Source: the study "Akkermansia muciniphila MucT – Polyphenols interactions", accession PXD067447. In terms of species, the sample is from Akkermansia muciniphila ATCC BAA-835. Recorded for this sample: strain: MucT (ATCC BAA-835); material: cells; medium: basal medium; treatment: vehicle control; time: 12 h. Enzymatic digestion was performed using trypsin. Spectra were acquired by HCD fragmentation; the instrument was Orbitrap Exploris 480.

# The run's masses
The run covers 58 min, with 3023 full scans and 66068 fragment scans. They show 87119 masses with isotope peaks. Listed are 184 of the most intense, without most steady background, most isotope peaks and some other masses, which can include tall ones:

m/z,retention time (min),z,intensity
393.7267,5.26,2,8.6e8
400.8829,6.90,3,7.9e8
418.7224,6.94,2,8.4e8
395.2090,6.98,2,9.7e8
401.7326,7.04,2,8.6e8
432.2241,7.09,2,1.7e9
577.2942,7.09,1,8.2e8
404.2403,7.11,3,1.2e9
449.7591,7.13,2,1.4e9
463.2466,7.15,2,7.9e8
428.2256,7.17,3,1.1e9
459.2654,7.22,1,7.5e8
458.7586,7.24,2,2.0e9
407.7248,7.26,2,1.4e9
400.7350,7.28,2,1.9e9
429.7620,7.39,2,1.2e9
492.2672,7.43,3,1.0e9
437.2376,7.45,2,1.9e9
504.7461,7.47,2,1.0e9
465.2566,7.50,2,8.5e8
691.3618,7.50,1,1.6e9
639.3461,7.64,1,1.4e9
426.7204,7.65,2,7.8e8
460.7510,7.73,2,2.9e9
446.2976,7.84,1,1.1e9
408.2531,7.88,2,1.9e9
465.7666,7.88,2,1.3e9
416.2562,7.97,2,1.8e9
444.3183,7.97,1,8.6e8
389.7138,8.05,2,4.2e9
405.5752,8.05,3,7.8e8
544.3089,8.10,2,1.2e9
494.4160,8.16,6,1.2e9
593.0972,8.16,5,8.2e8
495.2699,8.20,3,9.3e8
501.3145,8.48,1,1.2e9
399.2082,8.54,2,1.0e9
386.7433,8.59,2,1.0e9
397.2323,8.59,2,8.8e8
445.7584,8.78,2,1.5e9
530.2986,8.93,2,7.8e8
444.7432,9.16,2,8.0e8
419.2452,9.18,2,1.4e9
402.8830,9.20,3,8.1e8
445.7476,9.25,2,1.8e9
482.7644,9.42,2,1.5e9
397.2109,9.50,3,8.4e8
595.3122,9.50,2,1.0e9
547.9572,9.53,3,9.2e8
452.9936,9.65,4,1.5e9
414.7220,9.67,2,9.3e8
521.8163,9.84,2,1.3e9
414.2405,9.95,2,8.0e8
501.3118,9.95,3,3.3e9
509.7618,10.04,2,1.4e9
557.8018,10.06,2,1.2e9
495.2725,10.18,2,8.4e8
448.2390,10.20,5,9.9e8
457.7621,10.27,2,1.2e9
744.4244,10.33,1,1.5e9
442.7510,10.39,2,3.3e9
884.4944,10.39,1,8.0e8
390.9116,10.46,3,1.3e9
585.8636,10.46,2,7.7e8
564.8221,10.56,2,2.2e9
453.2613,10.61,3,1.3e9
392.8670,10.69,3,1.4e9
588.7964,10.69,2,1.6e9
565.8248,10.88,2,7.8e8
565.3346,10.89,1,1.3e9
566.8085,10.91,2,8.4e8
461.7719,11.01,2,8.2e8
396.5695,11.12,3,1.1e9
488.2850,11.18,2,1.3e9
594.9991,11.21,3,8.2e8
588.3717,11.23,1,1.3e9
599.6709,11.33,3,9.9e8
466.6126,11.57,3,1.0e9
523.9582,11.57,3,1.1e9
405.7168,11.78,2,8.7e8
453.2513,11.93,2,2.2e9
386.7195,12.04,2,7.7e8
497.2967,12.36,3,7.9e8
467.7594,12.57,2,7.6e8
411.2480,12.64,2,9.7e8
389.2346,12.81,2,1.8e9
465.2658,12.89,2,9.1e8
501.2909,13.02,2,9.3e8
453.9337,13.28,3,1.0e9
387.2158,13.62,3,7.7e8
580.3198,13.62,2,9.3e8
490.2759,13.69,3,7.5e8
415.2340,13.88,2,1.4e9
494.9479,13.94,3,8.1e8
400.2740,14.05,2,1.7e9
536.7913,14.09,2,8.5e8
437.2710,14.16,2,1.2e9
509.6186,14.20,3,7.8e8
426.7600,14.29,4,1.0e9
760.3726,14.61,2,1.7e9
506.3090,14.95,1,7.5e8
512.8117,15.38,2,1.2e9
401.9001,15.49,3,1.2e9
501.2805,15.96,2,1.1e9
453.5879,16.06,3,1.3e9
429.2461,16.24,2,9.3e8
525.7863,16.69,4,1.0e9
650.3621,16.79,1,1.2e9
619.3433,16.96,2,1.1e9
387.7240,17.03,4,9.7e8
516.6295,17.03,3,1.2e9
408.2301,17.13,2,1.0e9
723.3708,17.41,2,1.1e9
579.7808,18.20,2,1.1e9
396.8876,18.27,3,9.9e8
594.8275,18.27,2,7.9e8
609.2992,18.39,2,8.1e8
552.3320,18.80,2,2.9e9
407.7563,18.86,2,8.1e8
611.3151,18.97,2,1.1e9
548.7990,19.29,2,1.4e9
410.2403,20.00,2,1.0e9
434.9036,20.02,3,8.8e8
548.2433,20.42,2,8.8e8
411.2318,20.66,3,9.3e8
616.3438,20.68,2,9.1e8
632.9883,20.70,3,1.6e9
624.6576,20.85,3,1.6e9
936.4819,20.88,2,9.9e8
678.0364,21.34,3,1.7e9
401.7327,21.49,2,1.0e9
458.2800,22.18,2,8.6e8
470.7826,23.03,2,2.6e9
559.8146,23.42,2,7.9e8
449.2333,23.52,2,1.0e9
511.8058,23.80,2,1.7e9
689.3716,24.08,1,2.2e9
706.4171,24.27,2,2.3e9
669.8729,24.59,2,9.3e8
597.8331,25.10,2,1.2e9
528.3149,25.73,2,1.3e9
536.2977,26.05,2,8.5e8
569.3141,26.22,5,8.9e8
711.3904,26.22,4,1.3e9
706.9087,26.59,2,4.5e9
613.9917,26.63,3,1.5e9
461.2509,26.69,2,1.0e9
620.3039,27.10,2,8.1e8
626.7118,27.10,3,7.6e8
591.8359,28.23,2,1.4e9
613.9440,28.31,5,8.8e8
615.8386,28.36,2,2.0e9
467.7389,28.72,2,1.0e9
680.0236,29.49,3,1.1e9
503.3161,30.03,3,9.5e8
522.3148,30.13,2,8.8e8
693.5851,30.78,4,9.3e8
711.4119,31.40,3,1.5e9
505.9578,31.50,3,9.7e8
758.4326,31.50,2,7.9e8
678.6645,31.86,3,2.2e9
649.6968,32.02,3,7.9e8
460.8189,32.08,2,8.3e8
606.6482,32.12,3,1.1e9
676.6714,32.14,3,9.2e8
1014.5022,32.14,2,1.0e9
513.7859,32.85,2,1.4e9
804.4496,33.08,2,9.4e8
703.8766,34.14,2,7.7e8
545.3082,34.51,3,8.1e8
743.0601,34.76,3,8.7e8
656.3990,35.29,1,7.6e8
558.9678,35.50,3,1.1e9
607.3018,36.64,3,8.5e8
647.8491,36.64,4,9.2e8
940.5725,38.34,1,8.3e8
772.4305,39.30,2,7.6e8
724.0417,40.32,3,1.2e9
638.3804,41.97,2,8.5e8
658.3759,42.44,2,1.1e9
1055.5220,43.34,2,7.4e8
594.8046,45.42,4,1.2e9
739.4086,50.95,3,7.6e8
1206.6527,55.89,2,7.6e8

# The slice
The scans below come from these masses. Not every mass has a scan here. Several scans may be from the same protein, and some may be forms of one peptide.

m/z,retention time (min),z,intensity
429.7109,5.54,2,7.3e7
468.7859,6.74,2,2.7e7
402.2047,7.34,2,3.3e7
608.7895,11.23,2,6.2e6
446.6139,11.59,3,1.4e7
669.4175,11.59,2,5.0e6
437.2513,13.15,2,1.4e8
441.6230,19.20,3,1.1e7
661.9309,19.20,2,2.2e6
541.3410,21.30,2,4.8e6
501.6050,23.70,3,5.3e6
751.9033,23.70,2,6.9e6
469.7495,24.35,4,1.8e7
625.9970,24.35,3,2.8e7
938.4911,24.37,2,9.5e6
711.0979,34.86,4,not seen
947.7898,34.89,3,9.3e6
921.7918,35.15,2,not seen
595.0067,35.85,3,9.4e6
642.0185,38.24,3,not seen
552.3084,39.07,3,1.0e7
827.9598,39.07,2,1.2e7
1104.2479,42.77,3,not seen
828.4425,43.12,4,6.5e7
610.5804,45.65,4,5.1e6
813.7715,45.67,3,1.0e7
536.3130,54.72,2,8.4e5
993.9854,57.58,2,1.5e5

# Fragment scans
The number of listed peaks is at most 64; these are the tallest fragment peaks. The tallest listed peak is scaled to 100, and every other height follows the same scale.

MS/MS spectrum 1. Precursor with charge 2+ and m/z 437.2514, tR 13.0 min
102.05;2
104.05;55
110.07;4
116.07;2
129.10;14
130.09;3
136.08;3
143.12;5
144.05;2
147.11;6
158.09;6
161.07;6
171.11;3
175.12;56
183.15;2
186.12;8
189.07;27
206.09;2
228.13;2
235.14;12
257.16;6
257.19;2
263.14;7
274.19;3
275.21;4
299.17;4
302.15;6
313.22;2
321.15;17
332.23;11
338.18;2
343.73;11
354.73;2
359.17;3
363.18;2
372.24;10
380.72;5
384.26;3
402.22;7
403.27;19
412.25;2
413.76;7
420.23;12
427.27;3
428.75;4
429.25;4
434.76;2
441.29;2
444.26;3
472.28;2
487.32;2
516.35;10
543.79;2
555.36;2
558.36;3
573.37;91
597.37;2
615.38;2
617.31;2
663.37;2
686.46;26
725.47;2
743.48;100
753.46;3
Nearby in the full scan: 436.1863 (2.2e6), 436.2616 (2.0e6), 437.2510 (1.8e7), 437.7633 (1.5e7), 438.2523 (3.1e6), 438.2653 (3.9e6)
Peak identities: -
Best match: no reliable match

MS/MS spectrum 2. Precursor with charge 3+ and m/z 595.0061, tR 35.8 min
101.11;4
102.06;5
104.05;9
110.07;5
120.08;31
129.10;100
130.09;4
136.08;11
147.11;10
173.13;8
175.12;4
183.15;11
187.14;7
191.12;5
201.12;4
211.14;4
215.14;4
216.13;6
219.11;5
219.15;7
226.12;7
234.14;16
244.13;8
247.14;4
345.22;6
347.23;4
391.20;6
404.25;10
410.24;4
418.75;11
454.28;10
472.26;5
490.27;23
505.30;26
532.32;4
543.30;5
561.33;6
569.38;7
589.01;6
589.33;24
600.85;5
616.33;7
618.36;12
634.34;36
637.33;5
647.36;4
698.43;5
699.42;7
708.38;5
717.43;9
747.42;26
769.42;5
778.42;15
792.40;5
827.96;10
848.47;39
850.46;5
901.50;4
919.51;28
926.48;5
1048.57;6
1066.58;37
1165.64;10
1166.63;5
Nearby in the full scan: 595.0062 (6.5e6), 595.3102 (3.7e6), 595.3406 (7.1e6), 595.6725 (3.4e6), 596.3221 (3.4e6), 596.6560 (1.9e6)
Peak identities: 147.11 y1 +K; 234.14 y2 +S; 404.25 y4 +GL; 505.30 y5 +T; 634.34 y6 +E; 747.42 y7 +L; 848.47 y8 +T; 919.51 y9 +A; 1066.58 y10 +F; 1165.64 y11 +V; 778.42 y14(2+) +FDK; 827.96 y15(2+) +V; 490.27 b4; 618.36 b5 +K; 717.43 b6 +V; 129.10 y1-18; 130.09 y1-17; 216.13 y2-18; 616.33 y6-18; 901.50 y9-18; 1048.57 y10-18; 769.42 y14-18(2+); 211.14 b2-17; 472.26 b4-18; 699.42 b6-18; 101.11 a1; 589.01 p-18(3+); 589.33 p-17(3+); 173.13 internal LS-28; 187.14 internal TL-28; 191.12 internal FA-28; 201.12 internal LS; 215.14 internal TL; 219.11 internal FA; 219.15 internal VF-28; 244.13 internal DK; 247.14 internal VF; 391.20 internal FDK; 102.06 immonium E; 120.08 immonium F
Best match: KVFDKVFATLETGLSK (confident, 99%)
Source protein: site-specific DNA-methyltransferase (adenine-specific) (Amuc_1915, B2UNL2)

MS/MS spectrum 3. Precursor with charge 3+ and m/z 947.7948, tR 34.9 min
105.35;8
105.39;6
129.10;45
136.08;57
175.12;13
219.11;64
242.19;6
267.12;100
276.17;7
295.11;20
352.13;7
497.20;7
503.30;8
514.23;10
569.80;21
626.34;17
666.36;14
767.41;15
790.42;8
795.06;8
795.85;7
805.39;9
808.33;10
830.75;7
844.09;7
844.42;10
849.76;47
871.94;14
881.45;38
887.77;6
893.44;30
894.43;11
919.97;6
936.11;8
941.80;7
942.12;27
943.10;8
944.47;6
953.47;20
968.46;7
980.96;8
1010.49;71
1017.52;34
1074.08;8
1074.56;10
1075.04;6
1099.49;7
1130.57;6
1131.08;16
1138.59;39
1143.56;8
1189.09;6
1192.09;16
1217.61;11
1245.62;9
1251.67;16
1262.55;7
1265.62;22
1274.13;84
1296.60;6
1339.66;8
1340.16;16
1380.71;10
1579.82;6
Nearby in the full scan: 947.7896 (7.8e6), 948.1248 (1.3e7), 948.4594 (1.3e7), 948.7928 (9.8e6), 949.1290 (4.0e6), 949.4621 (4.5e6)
Peak identities: 175.12 y1 +R; 276.17 y2 +T; 503.30 y4 +NL; 666.36 y5 +Y; 767.41 y6 +T; 881.45 y7 +N; 1010.49 y8 +E; 1138.59 y9 +K; 569.80 y9(2+); 1251.67 y10 +L; 626.34 y10(2+); 1380.71 y11 +E; 1579.82 y13 +AQ; 871.94 y14(2+) +Y; 953.47 y15(2+) +Y; 1017.52 y16(2+) +K; 1131.08 y18(2+) +NI; 1245.62 y21(2+) +GGD; 830.75 y21(3+); 1274.13 y22(2+) +G; 849.76 y22(3+); 1339.66 y23(2+) +M; 893.44 y23(3+); 295.11 b2 +YM; 352.13 b3 +G; 808.33 b8; 1099.49 b10 +KY; 1262.55 b11 +Y; 795.85 b14(2+) +AQE; 980.96 b17(2+) +LKE; 944.47 y15-18(2+); 1265.62 y22-17(2+); 267.12 a2; 941.80 p-18(3+); 942.12 p-17(3+); 242.19 internal IK; 136.08 immonium Y; 1340.16 y23(2+)+i
Best match: YMGGGDNIKYYAQELKENTYNLTR (confident, 99%)
Source protein: site-specific DNA-methyltransferase (adenine-specific) (Amuc_1915, B2UNL2)

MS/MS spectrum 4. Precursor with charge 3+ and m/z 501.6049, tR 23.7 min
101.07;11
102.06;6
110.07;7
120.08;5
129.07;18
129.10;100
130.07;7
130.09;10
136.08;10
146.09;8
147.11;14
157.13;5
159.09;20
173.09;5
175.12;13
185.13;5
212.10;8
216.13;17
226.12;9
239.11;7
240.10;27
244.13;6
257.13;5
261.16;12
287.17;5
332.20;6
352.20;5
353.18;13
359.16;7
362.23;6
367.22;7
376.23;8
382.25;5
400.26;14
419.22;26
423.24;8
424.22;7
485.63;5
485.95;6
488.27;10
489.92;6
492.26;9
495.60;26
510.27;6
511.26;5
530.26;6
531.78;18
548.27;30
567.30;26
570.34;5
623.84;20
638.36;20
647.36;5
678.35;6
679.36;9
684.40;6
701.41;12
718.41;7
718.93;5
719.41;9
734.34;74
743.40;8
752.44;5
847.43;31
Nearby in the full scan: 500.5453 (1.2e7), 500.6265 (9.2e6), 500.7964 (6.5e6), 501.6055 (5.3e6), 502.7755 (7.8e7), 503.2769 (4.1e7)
Peak identities: 147.11 y1 +K; 261.16 y2 +N; 332.20 y3 +A; 419.22 y4 +S; 548.27 y5 +E; 734.34 y6 +W; 847.43 y7 +I; 424.22 y7(2+); 488.27 y8(2+) +K; 531.78 y9(2+) +S; 567.30 y10(2+) +A; 623.84 y11(2+) +L; 257.13 b2 +QQ; 129.10 y1-18; 130.09 y1-17; 244.13 y2-17; 530.26 y5-18; 359.16 y6-17(2+); 679.36 y12-17(2+); 239.11 b2-18; 240.10 b2-17; 352.20 b3-18; 353.18 b3-17; 423.24 b4-18; 510.27 b5-18; 638.36 b6-18; 752.44 b7-17; 376.23 b7-18(2+); 101.07 a1; 495.60 p-18(3+); 157.13 internal LA-28; 185.13 internal LA; 216.13 internal SK; 287.17 internal ASK; 400.26 internal LASK; 102.06 immonium E; 159.09 immonium W
Best match: QQLASKIWESANK (confident, 99%)
Source protein: site-specific DNA-methyltransferase (adenine-specific) (Amuc_1915, B2UNL2)

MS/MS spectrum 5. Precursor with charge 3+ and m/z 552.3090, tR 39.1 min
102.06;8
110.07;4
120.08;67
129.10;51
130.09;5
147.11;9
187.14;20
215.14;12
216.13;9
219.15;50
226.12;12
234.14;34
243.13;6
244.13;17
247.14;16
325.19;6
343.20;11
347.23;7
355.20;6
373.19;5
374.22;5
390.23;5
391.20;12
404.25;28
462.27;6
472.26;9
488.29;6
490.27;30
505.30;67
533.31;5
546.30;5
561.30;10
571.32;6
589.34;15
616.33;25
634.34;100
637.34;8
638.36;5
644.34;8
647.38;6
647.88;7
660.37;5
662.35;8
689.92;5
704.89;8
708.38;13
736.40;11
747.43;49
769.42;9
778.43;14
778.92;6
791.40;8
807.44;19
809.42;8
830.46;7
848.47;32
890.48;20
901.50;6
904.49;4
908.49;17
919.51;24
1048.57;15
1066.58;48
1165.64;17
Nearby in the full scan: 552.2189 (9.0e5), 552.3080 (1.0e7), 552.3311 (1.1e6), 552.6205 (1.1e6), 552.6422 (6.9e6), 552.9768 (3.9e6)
Against scan 2, this peptide measures about 128.09 Da lighter. Shared peaks include scan 2's y5, y6, y7, y8, y9, y10, y11 and y14(2+). Shifted by that mass: that scan's b5 to 490.27 (b4 here), b6 to 589.34 (b5 here).
Peak identities: 147.11 y1 +K; 234.14 y2 +S; 347.23 y3 +L; 404.25 y4 +G; 505.30 y5 +T; 634.34 y6 +E; 747.43 y7 +L; 374.22 y7(2+); 848.47 y8 +T; 919.51 y9 +A; 1066.58 y10 +F; 1165.64 y11 +V; 647.38 y12(2+) +K; 704.89 y13(2+) +D; 778.43 y14(2+) +F; 247.14 b2 +VF; 490.27 b4 +DK; 589.34 b5 +V; 736.40 b6 +F; 807.44 b7 +A; 908.49 b8 +T; 129.10 y1-18; 130.09 y1-17; 216.13 y2-18; 616.33 y6-18; 830.46 y8-18; 901.50 y9-18; 1048.57 y10-18; 769.42 y14-18(2+); 472.26 b4-18; 571.32 b5-18; 890.48 b8-18; 219.15 a2; 462.27 a4; 546.30 p-18(3+); 187.14 internal TL-28; 215.14 internal TL; 243.13 internal LE; 244.13 internal DK; 343.20 internal DKV; 391.20 internal FDK; 102.06 immonium E; 120.08 immonium F; 647.88 y12(2+)+i
Best match: VFDKVFATLETGLSK (confident, 99%)
Source protein: site-specific DNA-methyltransferase (adenine-specific) (Amuc_1915, B2UNL2)

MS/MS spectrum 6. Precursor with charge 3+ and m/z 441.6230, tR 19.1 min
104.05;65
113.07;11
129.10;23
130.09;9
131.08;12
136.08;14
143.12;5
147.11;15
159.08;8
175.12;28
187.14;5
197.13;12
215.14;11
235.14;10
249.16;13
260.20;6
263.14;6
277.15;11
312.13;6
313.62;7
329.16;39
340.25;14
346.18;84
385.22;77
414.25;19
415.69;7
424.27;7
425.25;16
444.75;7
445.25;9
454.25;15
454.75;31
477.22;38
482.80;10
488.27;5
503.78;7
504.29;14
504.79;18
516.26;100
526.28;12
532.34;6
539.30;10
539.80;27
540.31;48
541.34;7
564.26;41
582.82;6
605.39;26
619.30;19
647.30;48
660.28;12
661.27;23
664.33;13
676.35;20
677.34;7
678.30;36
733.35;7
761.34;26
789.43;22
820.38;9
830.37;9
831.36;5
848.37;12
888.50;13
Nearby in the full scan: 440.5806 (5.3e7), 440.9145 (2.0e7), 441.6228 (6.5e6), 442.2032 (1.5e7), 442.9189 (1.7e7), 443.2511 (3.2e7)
Peak identities: 147.11 y1 +K; 260.20 y2 +L; 541.34 y9(2+); 605.39 y10(2+) +K; 482.80 b8(2+); 532.34 b9(2+) +V; 129.10 y1-18; 130.09 y1-17
Best match: IKRLPVQEVLK (probable, 90%)
Source protein: Uncharacterized protein (Amuc_1530, B2ULG4)
Probable co-eluting peptide: RLDMMNSMGNR, 3+, precursor 442.20. Ions: 175.12 y1; 346.18 y3; 385.22 b3; 477.22 y4; 516.26 b4; 564.26 y5; 647.30 b5; 678.30 y6; 761.34 b6; 848.37 b7

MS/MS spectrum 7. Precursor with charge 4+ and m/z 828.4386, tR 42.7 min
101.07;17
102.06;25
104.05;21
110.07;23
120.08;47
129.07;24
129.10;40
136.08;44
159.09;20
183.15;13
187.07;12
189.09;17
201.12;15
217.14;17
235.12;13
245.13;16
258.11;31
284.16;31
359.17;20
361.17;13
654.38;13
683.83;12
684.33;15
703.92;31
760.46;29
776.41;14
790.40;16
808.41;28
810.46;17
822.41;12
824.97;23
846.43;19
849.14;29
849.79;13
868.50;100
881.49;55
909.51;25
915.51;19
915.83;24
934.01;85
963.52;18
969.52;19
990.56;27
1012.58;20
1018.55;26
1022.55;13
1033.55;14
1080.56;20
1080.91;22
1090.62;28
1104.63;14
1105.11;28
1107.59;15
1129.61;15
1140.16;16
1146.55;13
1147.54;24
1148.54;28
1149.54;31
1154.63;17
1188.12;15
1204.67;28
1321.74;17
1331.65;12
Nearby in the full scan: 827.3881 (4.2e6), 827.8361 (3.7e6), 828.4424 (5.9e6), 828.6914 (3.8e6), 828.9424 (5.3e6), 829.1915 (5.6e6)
Peak identities: 654.38 y11(2+); 703.92 y12(2+) +V; 760.46 y13(2+) +I; 824.97 y14(2+) +E; 868.50 y15(2+) +S; 934.01 y16(2+) +M; 990.56 y17(2+) +L; 1090.62 y19(2+) +SL; 1140.16 y20(2+) +V; 1204.67 y21(2+) +E; 849.14 y22(3+) +H; 1321.74 y23(2+) +P; 881.49 y23(3+); 969.52 y25(3+) +YT; 1018.55 y26(3+) +F; 1080.56 y28(3+) +GE; 129.07 b2 +AG; 258.11 b3 +E; 1331.65 b12; 129.10 y1-18; 101.07 a2; 187.07 internal GE; 201.12 internal SL; 217.14 internal LM-28; 235.12 internal PH; 245.13 internal LM; 102.06 immonium E; 104.05 immonium M; 110.07 immonium H; 120.08 immonium F; 136.08 immonium Y
Best match: AGEFYTPHEVSLLMSEIVAAHLKDRQQIK (confident, 99%)
Source protein: site-specific DNA-methyltransferase (adenine-specific) (Amuc_1915, B2UNL2)

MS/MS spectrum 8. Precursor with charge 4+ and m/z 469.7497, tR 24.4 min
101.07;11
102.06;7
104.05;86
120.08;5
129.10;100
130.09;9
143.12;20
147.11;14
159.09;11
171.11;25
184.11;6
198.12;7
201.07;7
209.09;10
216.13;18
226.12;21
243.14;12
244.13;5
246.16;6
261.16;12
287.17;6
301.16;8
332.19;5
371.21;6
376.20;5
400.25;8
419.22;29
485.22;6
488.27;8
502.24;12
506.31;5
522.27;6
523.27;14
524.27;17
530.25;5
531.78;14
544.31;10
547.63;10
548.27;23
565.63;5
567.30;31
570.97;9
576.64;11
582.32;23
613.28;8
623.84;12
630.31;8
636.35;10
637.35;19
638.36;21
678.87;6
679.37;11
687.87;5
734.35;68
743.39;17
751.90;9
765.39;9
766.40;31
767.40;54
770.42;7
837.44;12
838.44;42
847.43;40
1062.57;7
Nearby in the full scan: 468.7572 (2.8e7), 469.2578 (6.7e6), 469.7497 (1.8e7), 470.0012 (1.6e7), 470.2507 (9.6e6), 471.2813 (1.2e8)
Compared with scan 4, this peptide measures about 373.18 Da heavier. The peaks in common include scan 4's y4, y5, y6, y7, y8(2+), y9(2+), y10(2+) and y11(2+). Moved by the same mass: scan 4's b2 to 630.31 (b5 here).
Peak identities: 147.11 y1 +K; 261.16 y2 +N; 332.19 y3 +A; 419.22 y4 +S; 548.27 y5 +E; 734.35 y6 +W; 847.43 y7 +I; 488.27 y8(2+) +K; 1062.57 y9 +S; 531.78 y9(2+); 567.30 y10(2+) +A; 623.84 y11(2+) +L; 687.87 y12(2+) +Q; 751.90 y13(2+) +Q; 544.31 y14(3+) +K; 582.32 y15(3+) +N; 502.24 b4; 630.31 b5 +Q; 743.39 b6 +L; 129.10 y1-18; 130.09 y1-17; 243.14 y2-18; 244.13 y2-17; 530.25 y5-18; 523.27 y9-17(2+); 678.87 y12-18(2+); 679.37 y12-17(2+); 485.22 b4-17; 198.12 internal SK-18; 216.13 internal SK; 287.17 internal ASK; 371.21 internal NKQ; 400.25 internal LASK; 101.07 immonium Q; 102.06 immonium E; 104.05 immonium M; 159.09 immonium W
Best match: MNKQQLASKIWESANK (confident, 99%)
Source protein: site-specific DNA-methyltransferase (adenine-specific) (Amuc_1915, B2UNL2)

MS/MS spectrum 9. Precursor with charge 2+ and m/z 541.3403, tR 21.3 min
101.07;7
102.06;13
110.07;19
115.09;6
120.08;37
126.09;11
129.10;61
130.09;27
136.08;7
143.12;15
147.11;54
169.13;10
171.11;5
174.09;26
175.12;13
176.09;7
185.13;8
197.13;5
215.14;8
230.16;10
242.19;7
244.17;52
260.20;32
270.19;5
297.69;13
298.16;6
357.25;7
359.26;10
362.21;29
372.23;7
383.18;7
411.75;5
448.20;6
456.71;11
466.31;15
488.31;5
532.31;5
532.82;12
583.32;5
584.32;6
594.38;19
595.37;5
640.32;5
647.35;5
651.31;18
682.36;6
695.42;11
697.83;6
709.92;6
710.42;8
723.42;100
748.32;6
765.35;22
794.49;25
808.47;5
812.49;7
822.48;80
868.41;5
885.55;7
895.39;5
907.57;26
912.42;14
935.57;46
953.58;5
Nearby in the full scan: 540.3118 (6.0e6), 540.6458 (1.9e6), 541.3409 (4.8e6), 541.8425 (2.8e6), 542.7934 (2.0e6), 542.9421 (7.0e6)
Relative to scan 6, this peptide measures about 241.18 Da lighter. Recurring here: scan 6's y1 and y2. Moved by the same mass, divided by the ion's charge: that scan's b8(2+) to 362.21 (b6(2+) here), b9(2+) to 411.75 (b7(2+) here).
Peak identities: 147.11 y1 +K; 260.20 y2 +L; 359.26 y3 +V; 488.31 y4 +E; 812.49 y7 +PVQ; 270.19 b2 +RL; 466.31 b4 +PV; 594.38 b5 +Q; 297.69 b5(2+); 723.42 b6 +E; 362.21 b6(2+); 822.48 b7 +V; 411.75 b7(2+); 935.57 b8 +L; 129.10 y1-18; 130.09 y1-17; 242.19 y2-18; 695.42 a6; 794.49 a7; 907.57 a8; 532.82 p-17(2+); 169.13 internal PV-28; 197.13 internal PV; 101.07 immonium Q; 102.06 immonium E
Best match: RLPVQEVLK (confident, 99%)
Source protein: Uncharacterized protein (Amuc_1530, B2ULG4)

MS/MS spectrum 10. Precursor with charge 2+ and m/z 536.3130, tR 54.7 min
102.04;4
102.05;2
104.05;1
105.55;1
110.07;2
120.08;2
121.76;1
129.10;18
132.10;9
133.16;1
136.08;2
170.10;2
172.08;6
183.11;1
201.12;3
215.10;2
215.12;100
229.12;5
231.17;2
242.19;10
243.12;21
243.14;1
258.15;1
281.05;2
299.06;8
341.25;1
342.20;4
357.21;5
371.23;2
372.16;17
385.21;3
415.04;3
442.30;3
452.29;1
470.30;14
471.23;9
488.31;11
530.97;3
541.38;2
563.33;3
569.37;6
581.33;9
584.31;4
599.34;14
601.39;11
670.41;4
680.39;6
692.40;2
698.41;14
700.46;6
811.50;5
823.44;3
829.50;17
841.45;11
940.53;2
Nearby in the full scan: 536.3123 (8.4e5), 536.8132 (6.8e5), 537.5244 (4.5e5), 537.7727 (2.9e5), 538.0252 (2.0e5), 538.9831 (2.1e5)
Peak identities: -
Best match: no peptide assigned

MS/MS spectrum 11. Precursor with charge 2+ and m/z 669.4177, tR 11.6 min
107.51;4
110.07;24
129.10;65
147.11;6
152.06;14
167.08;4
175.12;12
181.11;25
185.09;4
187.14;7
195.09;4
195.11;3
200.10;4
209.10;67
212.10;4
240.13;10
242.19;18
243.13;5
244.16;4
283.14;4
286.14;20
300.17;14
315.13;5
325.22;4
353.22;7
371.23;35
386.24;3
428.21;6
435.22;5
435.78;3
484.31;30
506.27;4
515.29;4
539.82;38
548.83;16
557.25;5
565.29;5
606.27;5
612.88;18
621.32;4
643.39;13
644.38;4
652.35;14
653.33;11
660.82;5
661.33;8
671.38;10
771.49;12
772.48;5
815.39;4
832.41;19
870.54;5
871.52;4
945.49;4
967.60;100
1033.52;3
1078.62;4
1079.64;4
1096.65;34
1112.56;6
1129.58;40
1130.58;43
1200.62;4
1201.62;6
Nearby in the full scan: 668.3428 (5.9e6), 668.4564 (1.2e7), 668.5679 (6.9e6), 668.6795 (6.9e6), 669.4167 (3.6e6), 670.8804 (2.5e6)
Peak identities: 175.12 y1 +R; 643.39 y5; 771.49 y6 +K; 386.24 y6(2+); 435.78 y7(2+) +V; 967.60 y8 +P; 484.31 y8(2+); 1096.65 y9 +E; 548.83 y9(2+); 612.88 y10(2+) +K; 242.19 b2 +IK; 371.23 b3 +E; 539.82 y9-18(2+); 353.22 b3-18; 325.22 internal PVK
Best match: IKEPVKNQIIR (confident, 99%)
Source protein: Uncharacterized protein (Amuc_1530, B2ULG4)

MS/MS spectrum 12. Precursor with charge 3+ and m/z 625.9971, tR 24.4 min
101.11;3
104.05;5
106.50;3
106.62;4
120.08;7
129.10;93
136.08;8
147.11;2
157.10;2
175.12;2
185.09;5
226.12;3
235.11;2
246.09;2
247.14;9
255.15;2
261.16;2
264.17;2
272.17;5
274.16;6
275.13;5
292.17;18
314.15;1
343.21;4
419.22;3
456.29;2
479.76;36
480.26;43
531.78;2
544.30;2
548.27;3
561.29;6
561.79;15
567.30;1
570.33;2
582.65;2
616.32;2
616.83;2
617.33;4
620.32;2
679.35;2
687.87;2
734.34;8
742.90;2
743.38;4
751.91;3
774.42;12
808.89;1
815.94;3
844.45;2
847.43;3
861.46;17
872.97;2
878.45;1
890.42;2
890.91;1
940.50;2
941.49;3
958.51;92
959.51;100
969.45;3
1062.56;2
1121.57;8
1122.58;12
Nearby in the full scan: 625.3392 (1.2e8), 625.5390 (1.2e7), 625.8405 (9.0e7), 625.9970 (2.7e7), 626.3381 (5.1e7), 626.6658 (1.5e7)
The same neutral mass as scan 8, in a different charge state and at about the same time. The peaks in common include that scan's y6, y7, y9, y9(2+), y10(2+), y12(2+), y13(2+) and y14(3+).
Peak identities: 147.11 y1 +K; 261.16 y2 +N; 419.22 y4 +SA; 548.27 y5 +E; 734.34 y6 +W; 847.43 y7 +I; 1062.56 y9 +SK; 531.78 y9(2+); 567.30 y10(2+) +A; 687.87 y12(2+) +QL; 751.91 y13(2+) +Q; 815.94 y14(2+) +K; 544.30 y14(3+); 872.97 y15(2+) +N; 246.09 b2 +MN; 743.38 b6; 129.10 y1-18; 958.51 y8-17; 479.76 y8-17(2+); 679.35 y12-17(2+); 742.90 y13-18(2+); 620.32 p-17(3+); 101.11 immonium K; 104.05 immonium M; 480.26 y8-17(2+)+i; 959.51 y8-17+i
Best match: MNKQQLASKIWESANK (confident, 99%)
Source protein: site-specific DNA-methyltransferase (adenine-specific) (Amuc_1915, B2UNL2)
Probable co-eluting peptide: KYPSFGNLAPR, 2+, precursor 625.34. Ions: 175.12 y1; 272.17 y2; 292.17 b2; 343.21 y3; 456.29 y4; 570.33 y5; 774.42 y7; 861.46 y8; 1121.57 y10

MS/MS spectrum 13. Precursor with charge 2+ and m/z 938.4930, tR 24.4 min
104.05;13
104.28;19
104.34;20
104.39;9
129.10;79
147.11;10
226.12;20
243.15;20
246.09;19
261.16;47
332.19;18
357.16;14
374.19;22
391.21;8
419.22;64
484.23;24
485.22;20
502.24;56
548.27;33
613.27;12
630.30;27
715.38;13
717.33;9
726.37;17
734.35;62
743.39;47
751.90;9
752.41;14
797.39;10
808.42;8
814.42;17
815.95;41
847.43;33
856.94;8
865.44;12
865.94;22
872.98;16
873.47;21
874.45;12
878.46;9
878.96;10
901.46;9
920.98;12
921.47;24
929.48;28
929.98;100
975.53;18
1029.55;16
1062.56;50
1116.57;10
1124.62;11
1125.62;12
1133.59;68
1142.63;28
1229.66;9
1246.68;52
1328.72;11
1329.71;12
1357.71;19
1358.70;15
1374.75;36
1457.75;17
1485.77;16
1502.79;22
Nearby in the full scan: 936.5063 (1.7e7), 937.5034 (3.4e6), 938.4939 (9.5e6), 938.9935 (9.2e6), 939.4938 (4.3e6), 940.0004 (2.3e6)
The same neutral mass as scan 8, at another charge and at about the same time. The peaks in common include scan 8's y2, y3, y4, y5, y6, y7, y9 and y13(2+).
Peak identities: 147.11 y1 +K; 261.16 y2 +N; 332.19 y3 +A; 419.22 y4 +S; 548.27 y5 +E; 734.35 y6 +W; 847.43 y7 +I; 975.53 y8 +K; 1062.56 y9 +S; 1133.59 y10 +A; 1246.68 y11 +L; 1374.75 y12 +Q; 1502.79 y13 +Q; 751.90 y13(2+); 815.95 y14(2+) +K; 872.98 y15(2+) +N; 246.09 b2 +MN; 374.19 b3 +K; 502.24 b4 +Q; 630.30 b5 +Q; 743.39 b6 +L; 814.42 b7 +A; 901.46 b8 +S; 1029.55 b9 +K; 1142.63 b10 +I; 1328.72 b11 +W; 1457.75 b12 +E; 808.42 b14(2+) +SA; 865.44 b15(2+) +N; 129.10 y1-18; 243.15 y2-18; 717.33 y6-17; 1116.57 y10-17; 1229.66 y11-17; 1357.71 y12-17; 1485.77 y13-17; 357.16 b3-17; 484.23 b4-18; 485.22 b4-17; 613.27 b5-17; 726.37 b6-17; 797.39 b7-17; 1124.62 b10-18; 1125.62 b10-17; 929.48 p-18(2+); 929.98 p-17(2+); 104.05 immonium M; 865.94 b15(2+)+i; 873.47 y15(2+)+i
Best match: MNKQQLASKIWESANK (confident, 99%)
Source protein: site-specific DNA-methyltransferase (adenine-specific) (Amuc_1915, B2UNL2)

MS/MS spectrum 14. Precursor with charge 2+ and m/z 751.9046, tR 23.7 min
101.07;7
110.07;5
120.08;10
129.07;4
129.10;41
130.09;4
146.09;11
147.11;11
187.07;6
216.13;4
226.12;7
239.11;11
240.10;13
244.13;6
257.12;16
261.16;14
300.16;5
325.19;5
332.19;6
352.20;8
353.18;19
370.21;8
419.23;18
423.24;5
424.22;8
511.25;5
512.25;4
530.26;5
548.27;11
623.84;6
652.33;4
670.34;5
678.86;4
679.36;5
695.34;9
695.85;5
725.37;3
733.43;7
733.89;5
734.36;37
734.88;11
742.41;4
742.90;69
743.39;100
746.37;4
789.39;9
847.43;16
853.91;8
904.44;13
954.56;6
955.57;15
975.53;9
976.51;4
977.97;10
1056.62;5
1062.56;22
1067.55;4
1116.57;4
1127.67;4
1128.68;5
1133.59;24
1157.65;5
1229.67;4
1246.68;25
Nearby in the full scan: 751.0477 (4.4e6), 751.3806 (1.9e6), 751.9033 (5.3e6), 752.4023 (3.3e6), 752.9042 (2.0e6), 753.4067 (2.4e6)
Same neutral mass as scan 4, in a different charge state and at about the same time. Recurring here: that scan's y2, y3, y4, y5, y6, y7, y7(2+) and y11(2+).
Peak identities: 147.11 y1 +K; 261.16 y2 +N; 332.19 y3 +A; 419.23 y4 +S; 548.27 y5 +E; 734.36 y6 +W; 847.43 y7 +I; 424.22 y7(2+); 975.53 y8 +K; 1062.56 y9 +S; 1133.59 y10 +A; 1246.68 y11 +L; 623.84 y11(2+); 257.12 b2 +QQ; 370.21 b3 +L; 678.86 b12(2+); 129.10 y1-18; 130.09 y1-17; 244.13 y2-17; 530.26 y5-18; 1116.57 y10-17; 1229.67 y11-17; 679.36 y12-17(2+); 239.11 b2-18; 240.10 b2-17; 352.20 b3-18; 353.18 b3-17; 423.24 b4-18; 511.25 b5-17; 1067.55 b9-17; 670.34 b12-17(2+); 101.07 a1; 742.90 p-18(2+); 743.39 p-17(2+); 216.13 internal SK
Best match: QQLASKIWESANK (confident, 99%)
Source protein: site-specific DNA-methyltransferase (adenine-specific) (Amuc_1915, B2UNL2)

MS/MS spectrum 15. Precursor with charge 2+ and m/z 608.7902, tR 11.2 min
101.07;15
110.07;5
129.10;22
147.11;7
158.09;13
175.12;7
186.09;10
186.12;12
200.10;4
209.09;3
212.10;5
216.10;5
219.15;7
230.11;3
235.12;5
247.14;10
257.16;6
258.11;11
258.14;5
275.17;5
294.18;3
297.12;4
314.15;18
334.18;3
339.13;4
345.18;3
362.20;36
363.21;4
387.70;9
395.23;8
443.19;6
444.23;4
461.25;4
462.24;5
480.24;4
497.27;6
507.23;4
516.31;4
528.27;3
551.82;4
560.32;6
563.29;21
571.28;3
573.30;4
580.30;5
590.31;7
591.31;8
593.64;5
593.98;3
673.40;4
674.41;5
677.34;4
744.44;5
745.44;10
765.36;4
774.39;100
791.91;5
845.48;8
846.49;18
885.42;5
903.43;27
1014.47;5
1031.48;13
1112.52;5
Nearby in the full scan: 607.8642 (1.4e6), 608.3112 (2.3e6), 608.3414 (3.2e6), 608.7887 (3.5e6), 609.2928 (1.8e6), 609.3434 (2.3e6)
Peak identities: 175.12 y1 +R; 563.29 y4 +PYQ; 677.34 y5 +N; 774.39 y6 +P; 387.70 y6(2+); 903.43 y7 +E; 186.09 b2 +NA; 314.15 b3 +Q; 443.19 b4 +E; 885.42 y7-18; 1014.47 y8-17; 297.12 b3-17; 158.09 a2; 200.10 internal AQ; 212.10 internal PN; 230.11 internal QE-28; 258.11 internal QE; 101.07 immonium Q
Best match: NAQEPNPYQR (confident, 99%)
Source protein: Uncharacterized protein (Amuc_1530, B2ULG4)
Probable co-eluting peptide: LAGKTAIVTGAGR, 2+, precursor 607.86. Ions: 560.32 y6; 673.40 y7; 744.44 y8; 845.48 y9

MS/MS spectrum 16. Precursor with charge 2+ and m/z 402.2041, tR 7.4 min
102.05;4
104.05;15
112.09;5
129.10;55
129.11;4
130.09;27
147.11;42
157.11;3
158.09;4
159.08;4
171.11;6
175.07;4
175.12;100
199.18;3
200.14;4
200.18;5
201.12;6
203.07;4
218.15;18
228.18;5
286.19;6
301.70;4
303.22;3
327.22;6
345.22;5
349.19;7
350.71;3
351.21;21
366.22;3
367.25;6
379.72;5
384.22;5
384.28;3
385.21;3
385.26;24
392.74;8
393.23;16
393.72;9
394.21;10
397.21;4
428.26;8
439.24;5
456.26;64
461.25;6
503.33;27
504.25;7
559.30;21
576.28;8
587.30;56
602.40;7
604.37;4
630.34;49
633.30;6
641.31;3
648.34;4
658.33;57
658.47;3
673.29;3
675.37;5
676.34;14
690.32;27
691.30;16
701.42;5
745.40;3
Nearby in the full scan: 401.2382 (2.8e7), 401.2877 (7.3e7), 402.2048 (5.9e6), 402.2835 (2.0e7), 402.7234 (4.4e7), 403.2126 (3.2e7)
Peak identities: 175.12 y1 +R; 504.25 y5; 633.30 y6 +E; 690.32 y7 +G; 171.11 b2 +LG; 157.11 y1-18; 158.09 y1-17; 673.29 y7-17; 102.05 immonium E; 112.09 immonium R-17; 129.11 immonium R
Best match: LGENSGAR (likely, 80%)
Source protein: site-specific DNA-methyltransferase (adenine-specific) (Amuc_1915, B2UNL2), if the peptide is right
Probable co-eluting peptide: RAVEMAK, 2+, precursor 402.72. Ions: 147.11 y1; 218.15 y2; 327.22 b3; 349.19 y3; 456.26 b4; 587.30 b5; 648.34 y6; 658.33 b6

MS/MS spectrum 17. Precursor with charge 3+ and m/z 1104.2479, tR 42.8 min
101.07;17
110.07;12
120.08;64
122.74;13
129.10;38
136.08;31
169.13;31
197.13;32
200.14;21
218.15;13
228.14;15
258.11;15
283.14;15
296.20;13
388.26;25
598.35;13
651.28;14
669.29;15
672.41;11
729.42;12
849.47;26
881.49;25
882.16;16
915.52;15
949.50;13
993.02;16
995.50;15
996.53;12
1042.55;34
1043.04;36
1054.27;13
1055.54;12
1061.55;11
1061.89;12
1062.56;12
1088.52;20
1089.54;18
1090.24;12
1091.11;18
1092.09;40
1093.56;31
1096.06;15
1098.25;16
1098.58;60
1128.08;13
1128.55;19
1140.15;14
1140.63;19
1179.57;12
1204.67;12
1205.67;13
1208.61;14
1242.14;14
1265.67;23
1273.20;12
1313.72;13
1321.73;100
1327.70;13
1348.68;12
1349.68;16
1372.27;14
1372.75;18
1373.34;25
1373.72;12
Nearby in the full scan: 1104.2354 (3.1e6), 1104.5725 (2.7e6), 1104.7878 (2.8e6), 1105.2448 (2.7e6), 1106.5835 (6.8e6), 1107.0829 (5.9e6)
The same neutral mass as scan 7, at another charge and at about the same time. Recurring here: that scan's b3, y20(2+), y21(2+) and y23(2+).
Peak identities: 388.26 y3 +QIK; 672.41 y5 +RQ; 915.52 y7 +KD; 1140.15 y20(2+); 1204.67 y21(2+) +E; 1273.20 y22(2+) +H; 1321.73 y23(2+) +P; 1372.27 y24(2+) +T; 258.11 b3 +AGE; 669.29 b6 +FYT; 129.10 y1-18; 651.28 b6-18; 101.07 a2; 1098.25 p-18(3+); 1098.58 p-17(3+); 110.07 immonium H; 120.08 immonium F; 136.08 immonium Y
Best match: AGEFYTPHEVSLLMSEIVAAHLKDRQQIK (probable, 90%)
Source protein: site-specific DNA-methyltransferase (adenine-specific) (Amuc_1915, B2UNL2)

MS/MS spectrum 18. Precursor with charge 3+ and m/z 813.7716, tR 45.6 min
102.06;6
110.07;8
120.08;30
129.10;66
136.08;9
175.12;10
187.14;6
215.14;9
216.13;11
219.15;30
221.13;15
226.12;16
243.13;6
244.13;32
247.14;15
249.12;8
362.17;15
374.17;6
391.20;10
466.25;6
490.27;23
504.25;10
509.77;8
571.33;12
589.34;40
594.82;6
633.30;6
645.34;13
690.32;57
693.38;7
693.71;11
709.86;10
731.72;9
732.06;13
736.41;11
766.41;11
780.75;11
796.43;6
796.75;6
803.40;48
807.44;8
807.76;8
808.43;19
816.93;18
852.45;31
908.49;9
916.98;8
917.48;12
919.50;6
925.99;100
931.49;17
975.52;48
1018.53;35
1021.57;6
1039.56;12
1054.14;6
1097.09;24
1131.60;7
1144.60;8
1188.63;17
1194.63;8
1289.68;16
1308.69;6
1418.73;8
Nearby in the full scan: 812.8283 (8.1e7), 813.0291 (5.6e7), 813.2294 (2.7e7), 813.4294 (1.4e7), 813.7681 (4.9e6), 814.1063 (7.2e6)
Relative to scan 5, the neutral mass is about 784.39 Da heavier. The peaks in common include scan 5's b2, b4, b5, b6, b7 and b8. Moved by the same mass: that scan's y1 to 931.49 (y9 here), y2 to 1018.53 (y10 here), y3 to 1131.60 (y11 here), y4 to 1188.63 (y12 here), y5 to 1289.68 (y13 here).
Peak identities: 175.12 y1 +R; 504.25 y5; 633.30 y6 +E; 690.32 y7 +G; 803.40 y8 +L; 931.49 y9 +K; 466.25 y9(2+); 1018.53 y10 +S; 509.77 y10(2+); 1131.60 y11 +L; 1188.63 y12 +G; 594.82 y12(2+); 1289.68 y13 +T; 645.34 y13(2+); 1418.73 y14 +E; 709.86 y14(2+); 766.41 y15(2+) +L; 816.93 y16(2+) +T; 852.45 y17(2+) +A; 925.99 y18(2+) +F; 975.52 y19(2+) +V; 1039.56 y20(2+) +K; 693.38 y20(3+); 1097.09 y21(2+) +D; 731.72 y21(3+); 780.75 y22(3+) +F; 247.14 b2 +VF; 362.17 b3 +D; 490.27 b4 +K; 589.34 b5 +V; 736.41 b6 +F; 807.44 b7 +A; 908.49 b8 +T; 1021.57 b9 +L; 1308.69 b12 +ETG; 916.98 y18-18(2+); 571.33 b5-18; 219.15 a2; 807.76 p-18(3+); 187.14 internal TL-28; 215.14 internal TL; 216.13 internal SK; 243.13 internal LE; 244.13 internal DK; 391.20 internal FDK; 102.06 immonium E; 120.08 immonium F; 693.71 y20(3+)+i; 732.06 y21(3+)+i; 917.48 y18-18(2+)+i
Best match: VFDKVFATLETGLSKLGENSGAR (confident, 99%)
Source protein: site-specific DNA-methyltransferase (adenine-specific) (Amuc_1915, B2UNL2)

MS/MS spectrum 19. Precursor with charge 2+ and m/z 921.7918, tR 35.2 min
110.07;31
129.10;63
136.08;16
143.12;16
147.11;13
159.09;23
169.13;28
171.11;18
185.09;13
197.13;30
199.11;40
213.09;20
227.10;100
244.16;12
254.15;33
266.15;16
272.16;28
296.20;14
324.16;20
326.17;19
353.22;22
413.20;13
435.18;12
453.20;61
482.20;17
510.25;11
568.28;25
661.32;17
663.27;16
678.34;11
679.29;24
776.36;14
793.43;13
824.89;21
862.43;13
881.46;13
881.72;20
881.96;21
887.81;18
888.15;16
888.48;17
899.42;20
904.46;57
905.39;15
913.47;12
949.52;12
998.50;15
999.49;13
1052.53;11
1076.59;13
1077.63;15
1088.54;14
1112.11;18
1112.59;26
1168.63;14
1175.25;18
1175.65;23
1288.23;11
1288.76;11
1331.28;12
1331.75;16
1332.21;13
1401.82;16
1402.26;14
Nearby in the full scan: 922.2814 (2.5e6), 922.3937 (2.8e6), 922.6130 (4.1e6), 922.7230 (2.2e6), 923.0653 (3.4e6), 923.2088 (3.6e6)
Peak identities: -
Best match: no peptide assigned

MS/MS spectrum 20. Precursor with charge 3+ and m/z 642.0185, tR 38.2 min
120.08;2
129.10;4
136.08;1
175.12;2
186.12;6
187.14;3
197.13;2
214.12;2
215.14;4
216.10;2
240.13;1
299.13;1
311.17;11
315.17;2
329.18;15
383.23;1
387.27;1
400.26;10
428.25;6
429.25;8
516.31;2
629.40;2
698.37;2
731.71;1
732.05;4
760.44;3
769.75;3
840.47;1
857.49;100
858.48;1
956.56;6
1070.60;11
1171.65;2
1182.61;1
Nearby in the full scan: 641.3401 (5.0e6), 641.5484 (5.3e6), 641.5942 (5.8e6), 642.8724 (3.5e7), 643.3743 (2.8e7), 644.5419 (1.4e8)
Peak identities: 175.12 y1 +R; 299.13 b4; 214.12 a3
Best match: PGSGGKVARAAGQQAIVSNR (unlikely, 25%)

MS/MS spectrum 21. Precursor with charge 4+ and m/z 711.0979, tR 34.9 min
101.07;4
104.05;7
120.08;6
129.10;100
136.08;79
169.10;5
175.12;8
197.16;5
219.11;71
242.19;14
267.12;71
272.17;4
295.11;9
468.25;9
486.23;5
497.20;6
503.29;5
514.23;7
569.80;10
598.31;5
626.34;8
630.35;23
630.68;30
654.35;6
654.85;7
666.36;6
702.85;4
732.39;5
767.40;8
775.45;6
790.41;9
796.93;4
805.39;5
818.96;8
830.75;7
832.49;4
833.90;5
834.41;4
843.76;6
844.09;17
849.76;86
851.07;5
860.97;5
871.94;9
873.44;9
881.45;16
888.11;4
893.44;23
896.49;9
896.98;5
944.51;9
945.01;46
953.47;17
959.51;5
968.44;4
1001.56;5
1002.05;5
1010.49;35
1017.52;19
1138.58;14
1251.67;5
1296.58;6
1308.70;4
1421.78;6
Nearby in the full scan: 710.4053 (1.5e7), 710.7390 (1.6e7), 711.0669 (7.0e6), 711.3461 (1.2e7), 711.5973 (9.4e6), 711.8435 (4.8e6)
Same neutral mass as scan 3, at another charge and at about the same time. Recurring here: that scan's y10, y10(2+), y14(2+), y15(2+), y16(2+), y21(3+), y22(3+) and y23(3+).
Peak identities: 175.12 y1 +R; 503.29 y4 +NLT; 666.36 y5 +Y; 767.40 y6 +T; 881.45 y7 +N; 1010.49 y8 +E; 1138.58 y9 +K; 569.80 y9(2+); 1251.67 y10 +L; 626.34 y10(2+); 790.41 y13(2+) +AQE; 871.94 y14(2+) +Y; 953.47 y15(2+) +Y; 1017.52 y16(2+) +K; 830.75 y21(3+); 849.76 y22(3+) +G; 893.44 y23(3+) +M; 295.11 b2 +YM; 267.12 a2; 242.19 internal IK; 101.07 immonium Q; 104.05 immonium M; 136.08 immonium Y
Best match: YMGGGDNIKYYAQELKENTYNLTR (confident, 99%)
Source protein: site-specific DNA-methyltransferase (adenine-specific) (Amuc_1915, B2UNL2)

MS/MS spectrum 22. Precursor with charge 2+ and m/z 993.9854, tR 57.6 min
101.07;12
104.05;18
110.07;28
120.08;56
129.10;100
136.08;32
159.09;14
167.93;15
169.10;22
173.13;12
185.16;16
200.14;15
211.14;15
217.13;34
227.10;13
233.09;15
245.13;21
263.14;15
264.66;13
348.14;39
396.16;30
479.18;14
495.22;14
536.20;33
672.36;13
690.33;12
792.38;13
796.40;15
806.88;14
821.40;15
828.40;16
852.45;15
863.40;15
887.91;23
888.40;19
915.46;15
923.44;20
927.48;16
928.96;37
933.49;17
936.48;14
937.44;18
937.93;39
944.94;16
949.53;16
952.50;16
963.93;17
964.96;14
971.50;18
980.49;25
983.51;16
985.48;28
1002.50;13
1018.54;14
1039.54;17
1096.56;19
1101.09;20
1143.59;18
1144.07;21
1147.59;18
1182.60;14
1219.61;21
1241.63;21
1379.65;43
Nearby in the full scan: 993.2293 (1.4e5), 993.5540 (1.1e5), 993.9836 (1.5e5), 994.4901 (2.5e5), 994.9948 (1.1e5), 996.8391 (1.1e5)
Peak identities: -
Best match: unassigned

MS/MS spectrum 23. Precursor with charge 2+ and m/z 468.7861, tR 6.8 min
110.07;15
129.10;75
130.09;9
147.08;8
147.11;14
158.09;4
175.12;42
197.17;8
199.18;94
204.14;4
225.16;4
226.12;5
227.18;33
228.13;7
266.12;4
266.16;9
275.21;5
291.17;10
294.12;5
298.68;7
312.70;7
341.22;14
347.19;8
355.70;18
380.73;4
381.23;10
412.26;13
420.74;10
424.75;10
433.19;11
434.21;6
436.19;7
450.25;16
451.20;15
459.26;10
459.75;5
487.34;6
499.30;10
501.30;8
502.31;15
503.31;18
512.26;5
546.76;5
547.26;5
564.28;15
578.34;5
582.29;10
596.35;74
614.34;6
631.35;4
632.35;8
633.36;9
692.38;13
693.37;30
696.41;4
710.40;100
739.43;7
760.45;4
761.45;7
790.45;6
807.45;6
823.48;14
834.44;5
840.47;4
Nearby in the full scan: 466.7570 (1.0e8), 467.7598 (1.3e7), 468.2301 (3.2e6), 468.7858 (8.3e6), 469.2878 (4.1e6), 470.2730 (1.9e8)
Peak identities: 147.11 y1 +K; 275.21 y2 +K; 412.26 y3 +H; 499.30 y4 +S; 596.35 y5 +P; 298.68 y5(2+); 710.40 y6 +N; 355.70 y6(2+); 823.48 y7 +I; 227.18 b2 +LI; 341.22 b3 +N; 129.10 y1-18; 130.09 y1-17; 578.34 y5-18; 692.38 y6-18; 693.37 y6-17; 347.19 y6-17(2+); 199.18 a2; 228.13 internal IN; 266.16 internal HK; 436.19 internal NPSH; 450.25 internal PSHK; 110.07 immonium H
Best match: LINPSHKK (confident, 99%)
Source protein: site-specific DNA-methyltransferase (adenine-specific) (Amuc_1915, B2UNL2)

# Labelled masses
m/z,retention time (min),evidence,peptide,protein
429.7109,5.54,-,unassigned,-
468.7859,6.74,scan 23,LINPSHKK,site-specific DNA-methyltransferase (adenine-specific) (B2UNL2)
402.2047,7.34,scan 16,LGENSGAR (uncertain),"site-specific DNA-methyltransferase (adenine-specific) (B2UNL2), if the peptide is right"
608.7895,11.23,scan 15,NAQEPNPYQR,Uncharacterized protein (B2ULG4)
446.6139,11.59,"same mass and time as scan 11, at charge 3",IKEPVKNQIIR,Uncharacterized protein (B2ULG4)
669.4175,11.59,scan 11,IKEPVKNQIIR,Uncharacterized protein (B2ULG4)
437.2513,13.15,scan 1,unassigned,-
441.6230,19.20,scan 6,IKRLPVQEVLK,Uncharacterized protein (B2ULG4)
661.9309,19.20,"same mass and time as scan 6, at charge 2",IKRLPVQEVLK,Uncharacterized protein (B2ULG4)
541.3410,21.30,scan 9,RLPVQEVLK,Uncharacterized protein (B2ULG4)
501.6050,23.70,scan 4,QQLASKIWESANK,site-specific DNA-methyltransferase (adenine-specific) (B2UNL2)
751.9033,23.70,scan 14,QQLASKIWESANK,site-specific DNA-methyltransferase (adenine-specific) (B2UNL2)
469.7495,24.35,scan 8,MNKQQLASKIWESANK,site-specific DNA-methyltransferase (adenine-specific) (B2UNL2)
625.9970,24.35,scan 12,MNKQQLASKIWESANK,site-specific DNA-methyltransferase (adenine-specific) (B2UNL2)
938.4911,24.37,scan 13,MNKQQLASKIWESANK,site-specific DNA-methyltransferase (adenine-specific) (B2UNL2)
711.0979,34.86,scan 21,YMGGGDNIKYYAQELKENTYNLTR,site-specific DNA-methyltransferase (adenine-specific) (B2UNL2)
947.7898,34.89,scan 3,YMGGGDNIKYYAQELKENTYNLTR,site-specific DNA-methyltransferase (adenine-specific) (B2UNL2)
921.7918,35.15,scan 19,unassigned,-
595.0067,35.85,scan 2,KVFDKVFATLETGLSK,site-specific DNA-methyltransferase (adenine-specific) (B2UNL2)
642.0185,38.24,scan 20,PGSGGKVARAAGQQAIVSNR (only a guess),-
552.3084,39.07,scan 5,VFDKVFATLETGLSK,site-specific DNA-methyltransferase (adenine-specific) (B2UNL2)
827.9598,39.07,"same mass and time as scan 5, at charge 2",VFDKVFATLETGLSK,site-specific DNA-methyltransferase (adenine-specific) (B2UNL2)
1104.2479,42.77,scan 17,AGEFYTPHEVSLLMSEIVAAHLKDRQQIK,site-specific DNA-methyltransferase (adenine-specific) (B2UNL2)
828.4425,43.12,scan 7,AGEFYTPHEVSLLMSEIVAAHLKDRQQIK,site-specific DNA-methyltransferase (adenine-specific) (B2UNL2)
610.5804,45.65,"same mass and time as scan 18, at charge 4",VFDKVFATLETGLSKLGENSGAR,site-specific DNA-methyltransferase (adenine-specific) (B2UNL2)
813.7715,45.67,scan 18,VFDKVFATLETGLSKLGENSGAR,site-specific DNA-methyltransferase (adenine-specific) (B2UNL2)
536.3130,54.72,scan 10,unassigned,-
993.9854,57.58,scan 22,unassigned,-

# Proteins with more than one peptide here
- Scans 2, 3, 4, 5, 7, 8, 12, 13, 14, 17, 18, 21 and 23: 8 peptides of site-specific DNA-methyltransferase (adenine-specific) (Amuc_1915, B2UNL2). These scans cover residues 1-16, 110-140, 184-212 and 234-257 of its 853 residues. Scan 16 may belong here too.
- Scans 6, 9, 11 and 15: 4 peptides of Uncharacterized protein (Amuc_1530, B2ULG4). These scans cover residues 142-152, 168-177 and 202-212 of its 305 residues.